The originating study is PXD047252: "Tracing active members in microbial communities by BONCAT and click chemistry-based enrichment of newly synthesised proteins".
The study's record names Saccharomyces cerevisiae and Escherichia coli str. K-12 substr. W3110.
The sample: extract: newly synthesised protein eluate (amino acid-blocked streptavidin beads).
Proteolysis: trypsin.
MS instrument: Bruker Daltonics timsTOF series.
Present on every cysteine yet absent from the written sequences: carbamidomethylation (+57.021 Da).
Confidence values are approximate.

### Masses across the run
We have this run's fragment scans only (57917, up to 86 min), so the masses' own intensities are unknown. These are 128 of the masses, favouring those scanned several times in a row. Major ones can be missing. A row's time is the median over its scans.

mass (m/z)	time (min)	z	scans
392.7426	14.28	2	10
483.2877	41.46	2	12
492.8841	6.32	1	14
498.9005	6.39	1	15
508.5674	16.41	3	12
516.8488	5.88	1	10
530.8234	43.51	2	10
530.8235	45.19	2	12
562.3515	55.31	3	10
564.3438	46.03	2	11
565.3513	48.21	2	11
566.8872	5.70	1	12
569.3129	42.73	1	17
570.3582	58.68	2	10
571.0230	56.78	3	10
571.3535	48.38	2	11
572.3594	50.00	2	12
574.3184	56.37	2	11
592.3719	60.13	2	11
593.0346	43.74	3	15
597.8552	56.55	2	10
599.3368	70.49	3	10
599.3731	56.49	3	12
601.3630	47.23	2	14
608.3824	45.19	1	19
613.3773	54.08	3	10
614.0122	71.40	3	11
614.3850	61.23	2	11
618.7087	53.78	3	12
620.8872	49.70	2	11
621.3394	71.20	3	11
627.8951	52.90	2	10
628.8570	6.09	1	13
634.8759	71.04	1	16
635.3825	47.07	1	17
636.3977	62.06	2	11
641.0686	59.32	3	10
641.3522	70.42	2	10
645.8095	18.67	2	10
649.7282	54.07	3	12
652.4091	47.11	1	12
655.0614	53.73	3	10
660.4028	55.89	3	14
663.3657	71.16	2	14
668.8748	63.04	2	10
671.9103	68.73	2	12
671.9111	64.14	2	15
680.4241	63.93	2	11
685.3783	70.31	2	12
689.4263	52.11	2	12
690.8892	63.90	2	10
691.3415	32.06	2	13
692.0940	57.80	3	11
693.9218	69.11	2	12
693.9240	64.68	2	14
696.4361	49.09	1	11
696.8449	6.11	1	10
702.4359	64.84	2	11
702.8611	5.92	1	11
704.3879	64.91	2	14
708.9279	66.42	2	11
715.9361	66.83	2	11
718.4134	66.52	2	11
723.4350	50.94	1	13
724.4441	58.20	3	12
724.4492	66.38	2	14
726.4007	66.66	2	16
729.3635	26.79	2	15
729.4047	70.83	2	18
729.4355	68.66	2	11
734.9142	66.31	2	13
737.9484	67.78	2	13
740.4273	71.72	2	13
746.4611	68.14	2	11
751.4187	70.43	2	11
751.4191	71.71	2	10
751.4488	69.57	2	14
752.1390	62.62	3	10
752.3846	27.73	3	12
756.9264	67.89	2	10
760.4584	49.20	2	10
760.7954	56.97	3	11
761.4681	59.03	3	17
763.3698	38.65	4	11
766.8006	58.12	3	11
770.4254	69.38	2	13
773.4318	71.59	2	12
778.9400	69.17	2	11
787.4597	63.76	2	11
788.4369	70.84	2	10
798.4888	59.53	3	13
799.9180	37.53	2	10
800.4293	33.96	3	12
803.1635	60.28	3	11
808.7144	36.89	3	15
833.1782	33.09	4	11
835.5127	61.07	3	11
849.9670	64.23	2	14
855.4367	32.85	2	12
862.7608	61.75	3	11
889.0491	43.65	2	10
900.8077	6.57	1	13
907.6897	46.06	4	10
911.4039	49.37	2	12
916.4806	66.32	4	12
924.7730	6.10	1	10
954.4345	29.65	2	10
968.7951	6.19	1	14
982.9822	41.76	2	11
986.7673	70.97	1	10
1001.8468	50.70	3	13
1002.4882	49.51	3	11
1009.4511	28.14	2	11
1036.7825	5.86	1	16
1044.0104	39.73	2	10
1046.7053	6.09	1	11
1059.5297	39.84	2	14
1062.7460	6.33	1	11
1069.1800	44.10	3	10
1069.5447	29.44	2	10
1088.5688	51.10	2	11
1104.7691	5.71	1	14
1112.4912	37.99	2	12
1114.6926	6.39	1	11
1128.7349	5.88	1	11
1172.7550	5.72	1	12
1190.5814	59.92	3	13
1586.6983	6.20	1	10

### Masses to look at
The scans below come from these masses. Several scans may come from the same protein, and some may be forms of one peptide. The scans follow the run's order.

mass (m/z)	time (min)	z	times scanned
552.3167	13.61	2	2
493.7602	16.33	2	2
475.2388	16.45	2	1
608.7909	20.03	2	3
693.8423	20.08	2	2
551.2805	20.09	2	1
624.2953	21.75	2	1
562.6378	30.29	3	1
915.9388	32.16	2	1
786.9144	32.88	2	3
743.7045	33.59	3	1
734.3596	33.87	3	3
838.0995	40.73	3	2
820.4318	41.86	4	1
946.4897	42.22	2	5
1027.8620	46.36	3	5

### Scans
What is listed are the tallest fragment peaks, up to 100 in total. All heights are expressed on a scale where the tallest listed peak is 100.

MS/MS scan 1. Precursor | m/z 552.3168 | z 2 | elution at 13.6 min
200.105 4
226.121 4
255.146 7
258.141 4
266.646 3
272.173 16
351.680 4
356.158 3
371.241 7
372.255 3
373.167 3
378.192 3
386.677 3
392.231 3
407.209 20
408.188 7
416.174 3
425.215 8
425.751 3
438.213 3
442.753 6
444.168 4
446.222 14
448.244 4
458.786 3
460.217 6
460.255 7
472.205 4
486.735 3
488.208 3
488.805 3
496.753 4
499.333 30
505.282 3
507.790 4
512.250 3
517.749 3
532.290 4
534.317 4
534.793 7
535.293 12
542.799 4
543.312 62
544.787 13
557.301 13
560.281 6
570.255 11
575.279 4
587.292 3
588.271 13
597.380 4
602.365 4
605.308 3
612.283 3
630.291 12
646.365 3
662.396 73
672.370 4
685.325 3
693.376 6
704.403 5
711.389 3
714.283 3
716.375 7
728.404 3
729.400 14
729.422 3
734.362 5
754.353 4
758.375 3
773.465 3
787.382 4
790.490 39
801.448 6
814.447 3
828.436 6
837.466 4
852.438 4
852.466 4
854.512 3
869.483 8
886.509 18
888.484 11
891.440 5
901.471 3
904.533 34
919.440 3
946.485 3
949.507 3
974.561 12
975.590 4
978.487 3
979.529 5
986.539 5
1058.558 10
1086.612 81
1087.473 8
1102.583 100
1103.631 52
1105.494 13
ID: QANKYKVPR
Assignment confidence: high
Other contenders: none in contention
Protein: Elongation factor G (fusA, P0A6N0)
Assigned peaks: 200.105 -> b2, 255.146 -> y2-NH3, 272.173 -> y2, 371.241 -> y3, 425.215 -> b4-NH3, 499.333 -> y4, 543.312 -> prec-H2O²⁺, 587.292 -> b5-H2O, 588.271 -> b5-NH3, 605.308 -> b5, 662.396 -> y5, 716.375 -> b6-NH3, 773.465 -> y6-NH3, 790.490 -> y6, 814.447 -> b7-H2O, 904.533 -> y7, 975.590 -> y8, 1103.631 -> prec

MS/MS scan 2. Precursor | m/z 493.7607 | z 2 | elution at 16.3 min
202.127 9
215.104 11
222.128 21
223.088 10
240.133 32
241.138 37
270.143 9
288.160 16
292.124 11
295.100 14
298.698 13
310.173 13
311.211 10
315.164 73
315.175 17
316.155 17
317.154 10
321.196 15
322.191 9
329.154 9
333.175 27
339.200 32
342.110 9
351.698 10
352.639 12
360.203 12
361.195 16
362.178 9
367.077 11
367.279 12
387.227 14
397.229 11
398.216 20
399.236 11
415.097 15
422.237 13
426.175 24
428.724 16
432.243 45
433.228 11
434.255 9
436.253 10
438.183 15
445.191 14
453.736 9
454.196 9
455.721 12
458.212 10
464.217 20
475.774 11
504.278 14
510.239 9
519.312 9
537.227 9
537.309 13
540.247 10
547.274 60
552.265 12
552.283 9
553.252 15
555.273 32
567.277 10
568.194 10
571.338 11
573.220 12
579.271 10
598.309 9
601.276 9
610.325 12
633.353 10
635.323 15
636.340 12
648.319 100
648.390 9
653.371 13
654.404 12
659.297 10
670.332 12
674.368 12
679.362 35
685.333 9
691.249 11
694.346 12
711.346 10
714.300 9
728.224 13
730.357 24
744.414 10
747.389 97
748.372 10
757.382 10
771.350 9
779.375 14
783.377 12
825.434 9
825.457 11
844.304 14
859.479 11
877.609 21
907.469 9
ID: [-17.0265]-QKVTDVEGK
Assignment confidence: high
Other contenders: none in contention
Protein: Elongation factor G (fusA, P0A6N0)
Assigned peaks: 222.128 -> b2-H2O, 240.133 -> b2, 311.211 -> a3, 315.164 -> y3-H2O, 316.155 -> y3-NH3, 321.196 -> b3-H2O, 333.175 -> y3, 339.200 -> b3, 422.237 -> b4-H2O, 432.243 -> y4, 445.191 -> internal-TDVE, 547.274 -> y5, 555.273 -> b5, 636.340 -> b6-H2O, 648.319 -> y6, 730.357 -> y7-NH3, 747.389 -> y7, 783.377 -> b7

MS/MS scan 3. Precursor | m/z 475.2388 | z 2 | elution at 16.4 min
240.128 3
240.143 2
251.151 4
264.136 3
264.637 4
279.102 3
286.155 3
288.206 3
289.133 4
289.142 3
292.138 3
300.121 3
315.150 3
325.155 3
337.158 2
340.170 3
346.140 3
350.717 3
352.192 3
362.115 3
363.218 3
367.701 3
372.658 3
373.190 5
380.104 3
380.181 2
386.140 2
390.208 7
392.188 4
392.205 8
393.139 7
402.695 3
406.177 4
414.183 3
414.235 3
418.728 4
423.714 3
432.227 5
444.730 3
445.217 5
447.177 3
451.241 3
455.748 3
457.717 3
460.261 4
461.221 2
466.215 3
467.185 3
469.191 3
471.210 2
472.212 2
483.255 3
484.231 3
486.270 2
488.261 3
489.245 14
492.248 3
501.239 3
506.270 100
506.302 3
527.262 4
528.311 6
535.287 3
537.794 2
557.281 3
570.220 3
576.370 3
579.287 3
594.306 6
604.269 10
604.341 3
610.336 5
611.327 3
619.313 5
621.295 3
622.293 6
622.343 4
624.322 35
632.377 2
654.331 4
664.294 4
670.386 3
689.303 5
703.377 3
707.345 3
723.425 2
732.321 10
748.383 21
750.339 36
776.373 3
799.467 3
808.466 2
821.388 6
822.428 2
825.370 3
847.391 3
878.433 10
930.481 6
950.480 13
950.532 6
ID: AKEDPSFR
Assignment confidence: high
Other contenders: none in contention
Protein: Elongation factor G (fusA, P0A6N0)
Assigned peaks: 300.121 -> internal-DPS, 392.188 -> y3-NH3, 488.261 -> y4-H2O, 489.245 -> y4-NH3, 506.270 -> y4, 604.269 -> y5-NH3, 621.295 -> y5, 732.321 -> y6-H2O, 750.339 -> y6, 878.433 -> y7

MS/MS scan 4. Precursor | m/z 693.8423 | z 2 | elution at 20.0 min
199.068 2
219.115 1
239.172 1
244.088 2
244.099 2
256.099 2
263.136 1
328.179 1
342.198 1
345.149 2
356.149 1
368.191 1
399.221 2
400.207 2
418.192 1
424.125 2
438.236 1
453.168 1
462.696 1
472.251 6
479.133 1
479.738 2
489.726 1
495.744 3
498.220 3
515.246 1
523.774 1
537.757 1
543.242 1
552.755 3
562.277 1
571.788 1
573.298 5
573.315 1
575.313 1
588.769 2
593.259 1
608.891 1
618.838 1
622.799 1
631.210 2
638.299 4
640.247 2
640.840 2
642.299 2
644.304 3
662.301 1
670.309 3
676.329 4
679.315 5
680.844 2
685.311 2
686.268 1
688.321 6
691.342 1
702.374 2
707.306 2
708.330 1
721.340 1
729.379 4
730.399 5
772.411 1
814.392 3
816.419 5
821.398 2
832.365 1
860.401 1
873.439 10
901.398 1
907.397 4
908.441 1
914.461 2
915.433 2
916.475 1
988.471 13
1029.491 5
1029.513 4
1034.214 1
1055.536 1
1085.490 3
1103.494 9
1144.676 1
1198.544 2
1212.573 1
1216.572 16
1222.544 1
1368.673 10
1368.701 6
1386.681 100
ID: GILDDGKDTPAER
Assignment confidence: high
Other contenders: none in contention
Protein: Elongation factor G (fusA, P0A6N0)
Assigned peaks: 399.221 -> b4, 472.251 -> y4, 543.242 -> y10-H2O²⁺, 573.298 -> y5, 670.309 -> y6-H2O, 688.321 -> y6, 814.392 -> b8, 816.419 -> y7, 873.439 -> y8, 915.433 -> b9, 988.471 -> y9, 1085.490 -> y10-H2O, 1103.494 -> y10, 1212.573 -> b12, 1216.572 -> y11, 1386.681 -> prec

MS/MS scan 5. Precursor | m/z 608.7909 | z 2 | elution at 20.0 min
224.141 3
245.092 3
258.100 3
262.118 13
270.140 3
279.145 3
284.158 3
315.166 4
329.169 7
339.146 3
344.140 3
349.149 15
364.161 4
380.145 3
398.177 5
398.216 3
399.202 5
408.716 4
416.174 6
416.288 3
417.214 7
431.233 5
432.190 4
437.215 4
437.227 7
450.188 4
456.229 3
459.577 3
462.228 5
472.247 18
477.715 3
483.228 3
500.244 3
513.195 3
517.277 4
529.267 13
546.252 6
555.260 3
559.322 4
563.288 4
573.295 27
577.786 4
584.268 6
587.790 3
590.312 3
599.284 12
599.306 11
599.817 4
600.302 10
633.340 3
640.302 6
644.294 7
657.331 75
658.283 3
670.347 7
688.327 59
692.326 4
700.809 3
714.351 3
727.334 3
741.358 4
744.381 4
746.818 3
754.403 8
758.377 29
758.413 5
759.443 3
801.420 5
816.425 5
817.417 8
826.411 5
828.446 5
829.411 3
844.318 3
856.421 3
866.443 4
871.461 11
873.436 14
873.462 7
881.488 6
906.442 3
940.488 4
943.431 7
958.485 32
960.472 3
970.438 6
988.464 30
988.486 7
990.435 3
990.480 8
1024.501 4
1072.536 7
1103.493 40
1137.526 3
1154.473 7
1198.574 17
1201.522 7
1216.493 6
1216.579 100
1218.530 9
Against scan 4, this peptide measures about 170.10 Da lighter. Shared peaks include scan 4's y4, y5, y6, y7, y8, y9 and y10. Moved by the same mass: that scan's b8 to 644.294 (b6 here).
ID: LDDGKDTPAER
Assignment confidence: high
Other contenders: none in contention
Protein: Elongation factor G (fusA, P0A6N0)
Assigned peaks: 344.140 -> b3, 364.161 -> b7-H2O²⁺, 408.716 -> y7²⁺, 416.174 -> internal-DDGK, 437.227 -> y8²⁺, 472.247 -> y4, 529.267 -> b5, 573.295 -> y5, 644.294 -> b6, 688.327 -> y6, 727.334 -> b7-H2O, 816.425 -> y7, 856.421 -> y8-NH3, 873.436 -> y8, 988.464 -> y9, 1103.493 -> y10, 1216.579 -> prec

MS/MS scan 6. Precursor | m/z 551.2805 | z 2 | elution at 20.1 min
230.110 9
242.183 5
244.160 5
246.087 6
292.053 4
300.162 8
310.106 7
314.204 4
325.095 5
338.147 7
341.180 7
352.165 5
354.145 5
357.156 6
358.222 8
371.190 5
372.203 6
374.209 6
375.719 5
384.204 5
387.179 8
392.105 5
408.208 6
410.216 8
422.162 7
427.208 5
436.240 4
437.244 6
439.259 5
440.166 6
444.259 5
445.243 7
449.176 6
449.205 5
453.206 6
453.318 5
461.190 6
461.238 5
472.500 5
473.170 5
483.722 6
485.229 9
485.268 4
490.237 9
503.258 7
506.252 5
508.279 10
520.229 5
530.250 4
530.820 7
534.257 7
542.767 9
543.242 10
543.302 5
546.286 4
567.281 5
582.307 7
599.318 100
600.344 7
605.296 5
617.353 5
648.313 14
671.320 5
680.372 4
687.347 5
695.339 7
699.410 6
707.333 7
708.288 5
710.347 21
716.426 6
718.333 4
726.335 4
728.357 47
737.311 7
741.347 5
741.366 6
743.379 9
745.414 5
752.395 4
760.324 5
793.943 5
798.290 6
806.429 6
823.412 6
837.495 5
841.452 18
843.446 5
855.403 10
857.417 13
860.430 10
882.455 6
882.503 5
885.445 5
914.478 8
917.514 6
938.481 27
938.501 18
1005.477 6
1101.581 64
ID: YPLEPGSNPK
Assignment confidence: high
Other contenders: none in contention
Protein: Elongation factor G (fusA, P0A6N0)
Assigned peaks: 300.162 -> y6²⁺, 341.180 -> y3-NH3, 374.209 -> b3, 437.244 -> internal-PLEP, 445.243 -> y4, 461.238 -> y9-NH3²⁺, 503.258 -> b4, 542.767 -> prec-NH3²⁺, 599.318 -> y6, 710.347 -> y7-H2O, 728.357 -> y7, 841.452 -> y8, 938.501 -> y9

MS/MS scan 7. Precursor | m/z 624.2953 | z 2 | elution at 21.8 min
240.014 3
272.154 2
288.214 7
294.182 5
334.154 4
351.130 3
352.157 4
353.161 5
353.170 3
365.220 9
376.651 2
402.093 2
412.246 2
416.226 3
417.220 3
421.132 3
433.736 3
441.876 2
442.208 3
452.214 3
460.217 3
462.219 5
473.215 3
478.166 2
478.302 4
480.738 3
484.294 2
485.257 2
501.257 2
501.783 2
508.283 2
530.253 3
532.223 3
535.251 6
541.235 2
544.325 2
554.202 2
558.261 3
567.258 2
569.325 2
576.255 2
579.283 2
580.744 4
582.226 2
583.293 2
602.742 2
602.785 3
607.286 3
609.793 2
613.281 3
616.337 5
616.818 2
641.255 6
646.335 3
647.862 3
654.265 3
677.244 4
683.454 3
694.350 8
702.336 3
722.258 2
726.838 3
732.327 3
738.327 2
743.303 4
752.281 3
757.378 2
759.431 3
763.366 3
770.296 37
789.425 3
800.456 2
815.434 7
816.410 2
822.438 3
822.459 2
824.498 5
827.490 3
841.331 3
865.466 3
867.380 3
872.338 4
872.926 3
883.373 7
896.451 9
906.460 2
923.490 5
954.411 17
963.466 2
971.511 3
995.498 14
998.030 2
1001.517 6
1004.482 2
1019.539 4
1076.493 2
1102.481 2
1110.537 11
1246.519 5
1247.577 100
ID: HDVDSSELAFK
Assignment confidence: high
Other contenders: none in contention
Protein: Elongation factor G (fusA, P0A6N0)
Assigned peaks: 294.182 -> y2, 334.154 -> b3-H2O, 352.157 -> b3, 365.220 -> y3, 376.651 -> b7-H2O²⁺, 478.302 -> y4, 641.255 -> b6, 752.281 -> b7-H2O, 770.296 -> b7, 883.373 -> b8, 896.451 -> y8, 954.411 -> b9, 995.498 -> y9, 1110.537 -> y10

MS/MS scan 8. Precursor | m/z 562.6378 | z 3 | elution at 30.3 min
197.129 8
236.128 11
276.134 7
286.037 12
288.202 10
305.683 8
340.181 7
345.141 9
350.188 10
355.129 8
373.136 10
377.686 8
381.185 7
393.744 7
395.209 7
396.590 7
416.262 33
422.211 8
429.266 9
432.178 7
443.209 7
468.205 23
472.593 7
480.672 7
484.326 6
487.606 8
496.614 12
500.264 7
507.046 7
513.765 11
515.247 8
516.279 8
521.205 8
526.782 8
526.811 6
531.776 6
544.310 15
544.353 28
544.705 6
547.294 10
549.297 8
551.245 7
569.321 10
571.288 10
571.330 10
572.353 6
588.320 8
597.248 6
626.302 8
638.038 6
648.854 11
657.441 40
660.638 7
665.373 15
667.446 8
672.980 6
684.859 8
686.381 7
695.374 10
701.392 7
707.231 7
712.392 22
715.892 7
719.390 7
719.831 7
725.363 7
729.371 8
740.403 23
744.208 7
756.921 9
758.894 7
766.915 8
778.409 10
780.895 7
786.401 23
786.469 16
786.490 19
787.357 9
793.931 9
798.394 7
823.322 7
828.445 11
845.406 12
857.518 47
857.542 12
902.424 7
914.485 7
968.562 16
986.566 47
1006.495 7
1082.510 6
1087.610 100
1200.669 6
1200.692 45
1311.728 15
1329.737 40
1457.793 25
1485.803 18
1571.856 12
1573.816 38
ID: LGGEELTEAEIKGALR
Assignment confidence: high
Other contenders: none in contention
Protein: Elongation factor G (fusA, P0A6N0)
Assigned peaks: 288.202 -> y2, 373.136 -> internal-GGEE, 393.744 -> y7²⁺, 416.262 -> y4, 429.266 -> y8²⁺, 468.205 -> b5-H2O, 544.310 -> y10²⁺, 544.353 -> y5, 657.441 -> y6, 665.373 -> y12²⁺, 778.409 -> y15-NH3²⁺, 786.490 -> y7, 857.518 -> y8, 968.562 -> y9-H2O, 986.566 -> y9, 1087.610 -> y10, 1200.692 -> y11, 1311.728 -> y12-H2O, 1329.737 -> y12

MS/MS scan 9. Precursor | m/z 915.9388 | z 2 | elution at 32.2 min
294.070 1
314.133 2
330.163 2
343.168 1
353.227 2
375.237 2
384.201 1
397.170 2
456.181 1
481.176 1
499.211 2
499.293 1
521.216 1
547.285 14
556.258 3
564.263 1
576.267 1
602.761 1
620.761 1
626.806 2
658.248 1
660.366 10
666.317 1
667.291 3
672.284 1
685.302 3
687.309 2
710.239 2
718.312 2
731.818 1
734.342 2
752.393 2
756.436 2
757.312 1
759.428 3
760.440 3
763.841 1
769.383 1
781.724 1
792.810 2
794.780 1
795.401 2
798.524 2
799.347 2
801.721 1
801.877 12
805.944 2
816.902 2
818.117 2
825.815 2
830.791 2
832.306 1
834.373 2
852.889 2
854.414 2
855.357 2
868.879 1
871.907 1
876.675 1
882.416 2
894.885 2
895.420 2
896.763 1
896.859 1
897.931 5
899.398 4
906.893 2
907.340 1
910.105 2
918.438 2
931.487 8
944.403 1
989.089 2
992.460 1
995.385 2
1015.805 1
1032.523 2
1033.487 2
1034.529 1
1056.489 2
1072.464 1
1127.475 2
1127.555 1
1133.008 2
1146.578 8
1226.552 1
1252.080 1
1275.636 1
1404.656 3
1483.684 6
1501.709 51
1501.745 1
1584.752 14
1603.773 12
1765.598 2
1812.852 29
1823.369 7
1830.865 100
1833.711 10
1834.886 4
ID: VETPEENTGDVIGDLSR
Assignment confidence: high
Other contenders: none in contention
Protein: Elongation factor G (fusA, P0A6N0)
Assigned peaks: 330.163 -> b3, 375.237 -> y3, 547.285 -> y5, 556.258 -> b5, 660.366 -> y6, 667.291 -> b6-H2O, 685.302 -> b6, 759.428 -> y7, 799.347 -> b7, 801.877 -> y15²⁺, 931.487 -> y9, 1032.523 -> y10, 1072.464 -> b10, 1146.578 -> y11, 1275.636 -> y12, 1404.656 -> y13, 1483.684 -> y14-H2O, 1501.709 -> y14, 1584.752 -> y15-H2O, 1830.865 -> prec

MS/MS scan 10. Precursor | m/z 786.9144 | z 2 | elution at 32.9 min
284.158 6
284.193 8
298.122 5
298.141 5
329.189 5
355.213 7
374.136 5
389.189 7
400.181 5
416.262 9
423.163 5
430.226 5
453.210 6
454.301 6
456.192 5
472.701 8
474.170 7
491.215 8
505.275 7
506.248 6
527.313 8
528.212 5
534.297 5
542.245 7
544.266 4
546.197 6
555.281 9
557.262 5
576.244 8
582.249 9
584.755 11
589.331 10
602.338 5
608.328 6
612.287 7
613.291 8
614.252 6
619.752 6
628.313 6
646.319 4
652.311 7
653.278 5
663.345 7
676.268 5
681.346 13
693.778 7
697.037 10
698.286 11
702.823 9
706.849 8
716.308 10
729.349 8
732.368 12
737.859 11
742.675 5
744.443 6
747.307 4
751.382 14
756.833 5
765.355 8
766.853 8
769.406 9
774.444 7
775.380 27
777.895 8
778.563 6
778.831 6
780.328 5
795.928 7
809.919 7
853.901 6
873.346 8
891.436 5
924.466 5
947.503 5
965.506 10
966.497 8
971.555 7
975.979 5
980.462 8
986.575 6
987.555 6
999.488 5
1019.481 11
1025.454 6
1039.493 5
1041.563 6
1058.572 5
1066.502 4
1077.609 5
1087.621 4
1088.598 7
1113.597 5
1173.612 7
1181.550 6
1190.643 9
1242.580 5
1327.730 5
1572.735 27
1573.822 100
Compared with scan 8, the neutral mass is about 113.08 Da lighter. The peaks in common include that scan's y4, y9 and y10.
ID: GGEELTEAEIKGALR
Assignment confidence: low
Other contenders: none in contention
Protein: Elongation factor G (fusA, P0A6N0), if the peptide is right
Assigned peaks: 416.262 -> y4, 698.286 -> b7-H2O, 716.308 -> b7, 777.895 -> prec-H2O²⁺, 986.575 -> y9, 1087.621 -> y10

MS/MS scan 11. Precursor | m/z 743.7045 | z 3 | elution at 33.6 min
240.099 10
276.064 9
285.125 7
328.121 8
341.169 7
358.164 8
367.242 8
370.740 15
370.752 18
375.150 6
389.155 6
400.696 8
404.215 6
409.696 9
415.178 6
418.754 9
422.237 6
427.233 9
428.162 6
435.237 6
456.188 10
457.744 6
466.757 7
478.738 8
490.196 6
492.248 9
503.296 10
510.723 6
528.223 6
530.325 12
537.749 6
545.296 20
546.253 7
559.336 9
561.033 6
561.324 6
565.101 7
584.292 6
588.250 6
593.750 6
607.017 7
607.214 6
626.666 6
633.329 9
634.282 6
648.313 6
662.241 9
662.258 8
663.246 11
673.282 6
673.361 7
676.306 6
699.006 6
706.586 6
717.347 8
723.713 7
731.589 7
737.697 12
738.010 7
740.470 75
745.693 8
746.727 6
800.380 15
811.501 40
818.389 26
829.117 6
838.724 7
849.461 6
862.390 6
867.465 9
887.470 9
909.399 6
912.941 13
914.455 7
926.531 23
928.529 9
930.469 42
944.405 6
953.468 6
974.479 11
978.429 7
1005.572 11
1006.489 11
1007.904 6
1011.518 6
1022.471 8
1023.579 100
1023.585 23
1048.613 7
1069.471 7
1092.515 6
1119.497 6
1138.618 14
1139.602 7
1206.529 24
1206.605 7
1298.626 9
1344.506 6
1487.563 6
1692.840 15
ID: KDVTTGDTLCDPDAPIILER
Assignment confidence: high
Other contenders: none in contention
Protein: Elongation factor G (fusA, P0A6N0)
Assigned peaks: 370.740 -> y6²⁺, 375.150 -> internal-TTGD, 400.696 -> b8-H2O²⁺, 409.696 -> b8²⁺, 490.196 -> internal-DTLC, 503.296 -> y9-H2O²⁺, 530.325 -> y4, 537.749 -> b10-NH3²⁺, 545.296 -> b5, 546.253 -> b10²⁺, 584.292 -> b6-H2O, 717.347 -> b7, 737.697 -> prec-H2O³⁺, 740.470 -> y6, 800.380 -> b8-H2O, 811.501 -> y7, 818.389 -> b8, 914.455 -> b9-NH3, 926.531 -> y8, 1005.572 -> y9-H2O, 1023.585 -> y9, 1138.618 -> y10, 1206.529 -> b11, 1298.626 -> y11

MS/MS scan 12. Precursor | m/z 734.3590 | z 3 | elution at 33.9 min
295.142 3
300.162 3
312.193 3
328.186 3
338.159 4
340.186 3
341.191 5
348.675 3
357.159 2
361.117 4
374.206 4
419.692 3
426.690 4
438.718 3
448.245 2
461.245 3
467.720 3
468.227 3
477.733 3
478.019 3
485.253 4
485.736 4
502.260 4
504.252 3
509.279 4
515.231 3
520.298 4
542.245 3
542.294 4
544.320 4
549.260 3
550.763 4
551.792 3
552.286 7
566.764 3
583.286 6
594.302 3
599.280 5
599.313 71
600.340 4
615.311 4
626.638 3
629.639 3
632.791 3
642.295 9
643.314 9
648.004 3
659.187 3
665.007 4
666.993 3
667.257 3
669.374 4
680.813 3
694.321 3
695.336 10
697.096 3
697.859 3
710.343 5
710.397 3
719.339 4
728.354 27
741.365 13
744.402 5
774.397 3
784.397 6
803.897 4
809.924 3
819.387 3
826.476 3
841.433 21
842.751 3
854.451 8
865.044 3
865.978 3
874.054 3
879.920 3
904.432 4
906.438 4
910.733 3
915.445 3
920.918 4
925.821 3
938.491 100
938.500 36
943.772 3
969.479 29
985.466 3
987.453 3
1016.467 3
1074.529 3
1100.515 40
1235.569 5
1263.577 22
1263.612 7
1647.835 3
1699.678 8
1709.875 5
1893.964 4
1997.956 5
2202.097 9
Compared with scan 6, this peptide measures about 1099.51 Da heavier. Recurring here: that scan's y6, y6²⁺, y7, y8 and y9.
ID: GQYGHVVIDMYPLEPGSNPK
Assignment confidence: high
Other contenders: none in contention
Protein: Elongation factor G (fusA, P0A6N0)
Assigned peaks: 300.162 -> y6²⁺, 328.186 -> internal-VID, 340.186 -> internal-PLE, 374.206 -> internal-YPL, 502.260 -> y5, 542.245 -> b10-NH3²⁺, 550.763 -> b10²⁺, 599.313 -> y6, 642.295 -> b6, 680.813 -> b12²⁺, 710.343 -> y7-H2O, 728.354 -> y7, 741.365 -> b7, 841.433 -> y8, 854.451 -> b8, 938.491 -> y9, 969.479 -> b9, 1100.515 -> b10, 1263.577 -> b11, 1997.956 -> y18-H2O

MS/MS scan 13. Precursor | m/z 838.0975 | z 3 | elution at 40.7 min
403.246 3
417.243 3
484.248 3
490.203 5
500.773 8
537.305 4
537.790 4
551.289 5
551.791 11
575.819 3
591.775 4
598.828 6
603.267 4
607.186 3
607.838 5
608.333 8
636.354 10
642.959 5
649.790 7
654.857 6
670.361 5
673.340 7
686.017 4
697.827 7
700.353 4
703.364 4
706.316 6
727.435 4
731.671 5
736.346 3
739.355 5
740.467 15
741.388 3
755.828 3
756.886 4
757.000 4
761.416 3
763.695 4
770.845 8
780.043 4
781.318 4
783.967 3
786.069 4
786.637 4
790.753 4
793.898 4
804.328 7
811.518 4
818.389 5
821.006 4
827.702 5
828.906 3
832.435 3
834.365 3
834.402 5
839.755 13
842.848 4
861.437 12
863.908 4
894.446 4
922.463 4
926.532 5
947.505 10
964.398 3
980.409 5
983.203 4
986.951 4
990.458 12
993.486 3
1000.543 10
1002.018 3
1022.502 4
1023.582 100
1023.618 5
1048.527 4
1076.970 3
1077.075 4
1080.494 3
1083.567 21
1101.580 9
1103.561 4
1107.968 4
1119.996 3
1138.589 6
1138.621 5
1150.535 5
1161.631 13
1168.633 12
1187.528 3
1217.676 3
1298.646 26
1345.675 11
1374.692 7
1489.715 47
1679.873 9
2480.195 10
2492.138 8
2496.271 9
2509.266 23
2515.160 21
Against scan 11, this peptide measures about 283.18 Da heavier. Shared peaks include scan 11's y6, y7, y8, y9, y10 and y11. Moved by the same mass, divided by the ion's charge: scan 11's b7 to 1000.543 (b10 here), b8 to 1101.580 (b11 here), b8²⁺ to 551.289 (b11²⁺ here), b11 to 1489.715 (b14 here).
ID: IGLKDVTTGDTLCDPDAPIILER
Assignment confidence: high
Other contenders: none in contention
Protein: Elongation factor G (fusA, P0A6N0)
Assigned peaks: 417.243 -> y3, 500.773 -> b10²⁺, 551.289 -> b11²⁺, 598.828 -> b12-H2O²⁺, 607.838 -> b12²⁺, 727.435 -> b7, 736.346 -> b14-H2O²⁺, 740.467 -> y6, 756.886 -> y13²⁺, 793.898 -> b15²⁺, 811.518 -> y7, 832.435 -> prec-NH3³⁺, 834.402 -> y15-NH3²⁺, 926.532 -> y8, 993.486 -> y18²⁺, 1000.543 -> b10, 1023.582 -> y9, 1048.527 -> b20²⁺, 1083.567 -> b11-H2O, 1101.580 -> b11, 1138.621 -> y10, 1298.646 -> y11, 1374.692 -> b13, 1489.715 -> b14

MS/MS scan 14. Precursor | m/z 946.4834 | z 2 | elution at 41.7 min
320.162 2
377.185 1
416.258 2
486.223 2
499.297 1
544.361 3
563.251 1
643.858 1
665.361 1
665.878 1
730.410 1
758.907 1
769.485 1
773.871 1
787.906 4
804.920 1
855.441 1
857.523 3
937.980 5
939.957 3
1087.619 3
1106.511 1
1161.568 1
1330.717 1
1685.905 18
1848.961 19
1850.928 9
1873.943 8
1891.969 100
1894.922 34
Relative to scan 8, the neutral mass is about 206.06 Da heavier. Shared peaks include that scan's y4, y5, y8 and y10.
ID: [+43.0058]-YLGGEELTEAEIKGALR
Assignment confidence: fairly high
Other contenders: none in contention
Protein: Elongation factor G (fusA, P0A6N0)
Assigned peaks: 320.162 -> b2, 377.185 -> b3, 416.258 -> y4, 544.361 -> y5, 563.251 -> b5, 857.523 -> y8, 937.980 -> prec-NH3²⁺, 1087.619 -> y10, 1106.511 -> b10, 1685.905 -> y16

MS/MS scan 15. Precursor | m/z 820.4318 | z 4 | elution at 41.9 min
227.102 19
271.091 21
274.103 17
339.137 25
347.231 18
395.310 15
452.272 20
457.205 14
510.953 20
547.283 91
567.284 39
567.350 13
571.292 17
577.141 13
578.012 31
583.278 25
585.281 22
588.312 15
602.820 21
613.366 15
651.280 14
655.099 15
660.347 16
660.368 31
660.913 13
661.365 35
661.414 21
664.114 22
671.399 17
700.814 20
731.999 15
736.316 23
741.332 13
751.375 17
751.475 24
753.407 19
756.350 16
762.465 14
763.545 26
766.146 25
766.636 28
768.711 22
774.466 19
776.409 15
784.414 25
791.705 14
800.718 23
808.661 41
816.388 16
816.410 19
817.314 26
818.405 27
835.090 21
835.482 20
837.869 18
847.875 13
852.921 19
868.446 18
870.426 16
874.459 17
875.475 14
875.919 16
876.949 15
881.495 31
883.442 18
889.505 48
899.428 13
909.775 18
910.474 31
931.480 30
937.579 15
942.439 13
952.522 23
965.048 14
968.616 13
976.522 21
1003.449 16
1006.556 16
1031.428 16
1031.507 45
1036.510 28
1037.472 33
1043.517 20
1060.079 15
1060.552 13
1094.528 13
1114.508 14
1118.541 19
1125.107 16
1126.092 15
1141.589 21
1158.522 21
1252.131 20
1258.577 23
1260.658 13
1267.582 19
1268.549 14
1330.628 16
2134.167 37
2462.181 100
Against scan 9, the neutral mass is about 1447.84 Da heavier. Recurring here: scan 9's y5, y6 and y9.
ID: AKPVLLEPIMKVEVETPEENTGDVIGDLSR
Assignment confidence: fairly high
Other contenders: none in contention
Protein: Elongation factor G (fusA, P0A6N0)
Assigned peaks: 547.283 -> y5, 660.368 -> y6, 751.475 -> b7, 774.466 -> b14²⁺, 874.459 -> y8, 889.505 -> b16²⁺, 931.480 -> y9, 1252.131 -> b23-NH3²⁺, 1258.577 -> y12-NH3, 1260.658 -> b23²⁺

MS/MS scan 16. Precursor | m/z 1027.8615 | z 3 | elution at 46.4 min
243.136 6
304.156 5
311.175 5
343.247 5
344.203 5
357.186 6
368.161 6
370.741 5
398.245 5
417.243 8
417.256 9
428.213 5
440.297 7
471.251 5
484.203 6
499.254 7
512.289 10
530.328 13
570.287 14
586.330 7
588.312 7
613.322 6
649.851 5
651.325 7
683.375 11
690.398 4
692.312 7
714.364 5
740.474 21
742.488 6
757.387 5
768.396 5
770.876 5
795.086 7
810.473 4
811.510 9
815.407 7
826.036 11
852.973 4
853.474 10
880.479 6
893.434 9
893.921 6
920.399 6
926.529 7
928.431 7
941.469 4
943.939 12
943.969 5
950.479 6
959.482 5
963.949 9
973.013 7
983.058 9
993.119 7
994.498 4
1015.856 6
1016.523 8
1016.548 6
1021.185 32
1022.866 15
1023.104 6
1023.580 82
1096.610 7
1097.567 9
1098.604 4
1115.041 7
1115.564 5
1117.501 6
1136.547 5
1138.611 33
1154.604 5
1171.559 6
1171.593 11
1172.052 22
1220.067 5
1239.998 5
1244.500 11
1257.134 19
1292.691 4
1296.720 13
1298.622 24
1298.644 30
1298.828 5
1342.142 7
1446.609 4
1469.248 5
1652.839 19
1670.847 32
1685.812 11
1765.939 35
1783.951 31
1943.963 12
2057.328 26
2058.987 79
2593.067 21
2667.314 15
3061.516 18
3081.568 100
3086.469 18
Relative to scan 13, the neutral mass is about 569.29 Da heavier. Shared peaks include that scan's y3, y6, y7, y8, y9, y10 and y11. Shifted by that mass: that scan's b7 to 1296.720 (b14 here), b11 to 1670.847 (b18 here), b13 to 1943.963 (b20 here), b14 to 2058.987 (b21 here).
ID: AGDIAAAIGLKDVTTGDTLCDPDAPIILER
Assignment confidence: high
Other contenders: none in contention
Protein: Elongation factor G (fusA, P0A6N0)
Assigned peaks: 304.156 -> y2, 370.741 -> y6²⁺, 417.243 -> y3, 428.213 -> b5, 471.251 -> a6, 499.254 -> b6, 512.289 -> y9²⁺, 530.328 -> y4, 570.287 -> b7, 683.375 -> b8, 740.474 -> y6, 811.510 -> y7, 853.474 -> b10, 893.434 -> y16²⁺, 926.529 -> y8, 943.969 -> y17²⁺, 1023.580 -> y9, 1096.610 -> b12, 1115.041 -> y20²⁺, 1138.611 -> y10, 1171.559 -> b24²⁺, 1171.593 -> y21²⁺, 1220.067 -> b25²⁺, 1296.720 -> b14, 1298.644 -> y11, 1652.839 -> b18-H2O, 1670.847 -> b18, 1765.939 -> b19-H2O, 1783.951 -> b19, 1943.963 -> b20, 2058.987 -> b21, 3081.568 -> prec

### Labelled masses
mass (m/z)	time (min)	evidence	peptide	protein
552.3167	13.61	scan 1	QANKYKVPR	fusA
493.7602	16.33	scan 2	[-17.0265]-QKVTDVEGK	fusA
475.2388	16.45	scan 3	AKEDPSFR	fusA
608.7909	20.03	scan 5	LDDGKDTPAER	fusA
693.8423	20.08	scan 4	GILDDGKDTPAER	fusA
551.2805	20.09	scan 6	YPLEPGSNPK	fusA
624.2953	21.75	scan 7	HDVDSSELAFK	fusA
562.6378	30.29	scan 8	LGGEELTEAEIKGALR	fusA
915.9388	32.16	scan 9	VETPEENTGDVIGDLSR	fusA
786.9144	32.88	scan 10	GGEELTEAEIKGALR (uncertain)	fusA, if the peptide is right
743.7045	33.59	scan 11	KDVTTGDTLCDPDAPIILER	fusA
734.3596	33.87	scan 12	GQYGHVVIDMYPLEPGSNPK	fusA
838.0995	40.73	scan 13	IGLKDVTTGDTLCDPDAPIILER	fusA
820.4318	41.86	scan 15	AKPVLLEPIMKVEVETPEENTGDVIGDLSR	fusA
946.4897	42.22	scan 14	[+43.0058]-YLGGEELTEAEIKGALR	fusA
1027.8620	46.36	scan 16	AGDIAAAIGLKDVTTGDTLCDPDAPIILER	fusA

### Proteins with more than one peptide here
- Scans 1, 2, 3, 4, 5, 6, 7, 8, 9, 11, 12, 13, 14, 15 and 16: 15 peptides of Elongation factor G (fusA, P0A6N0). These scans cover residues 129-137, 237-253, 297-309, 379-408, 439-446, 496-504, 513-532, 584-594 and 608-637 of its 704 residues. Scan 10 may belong here too.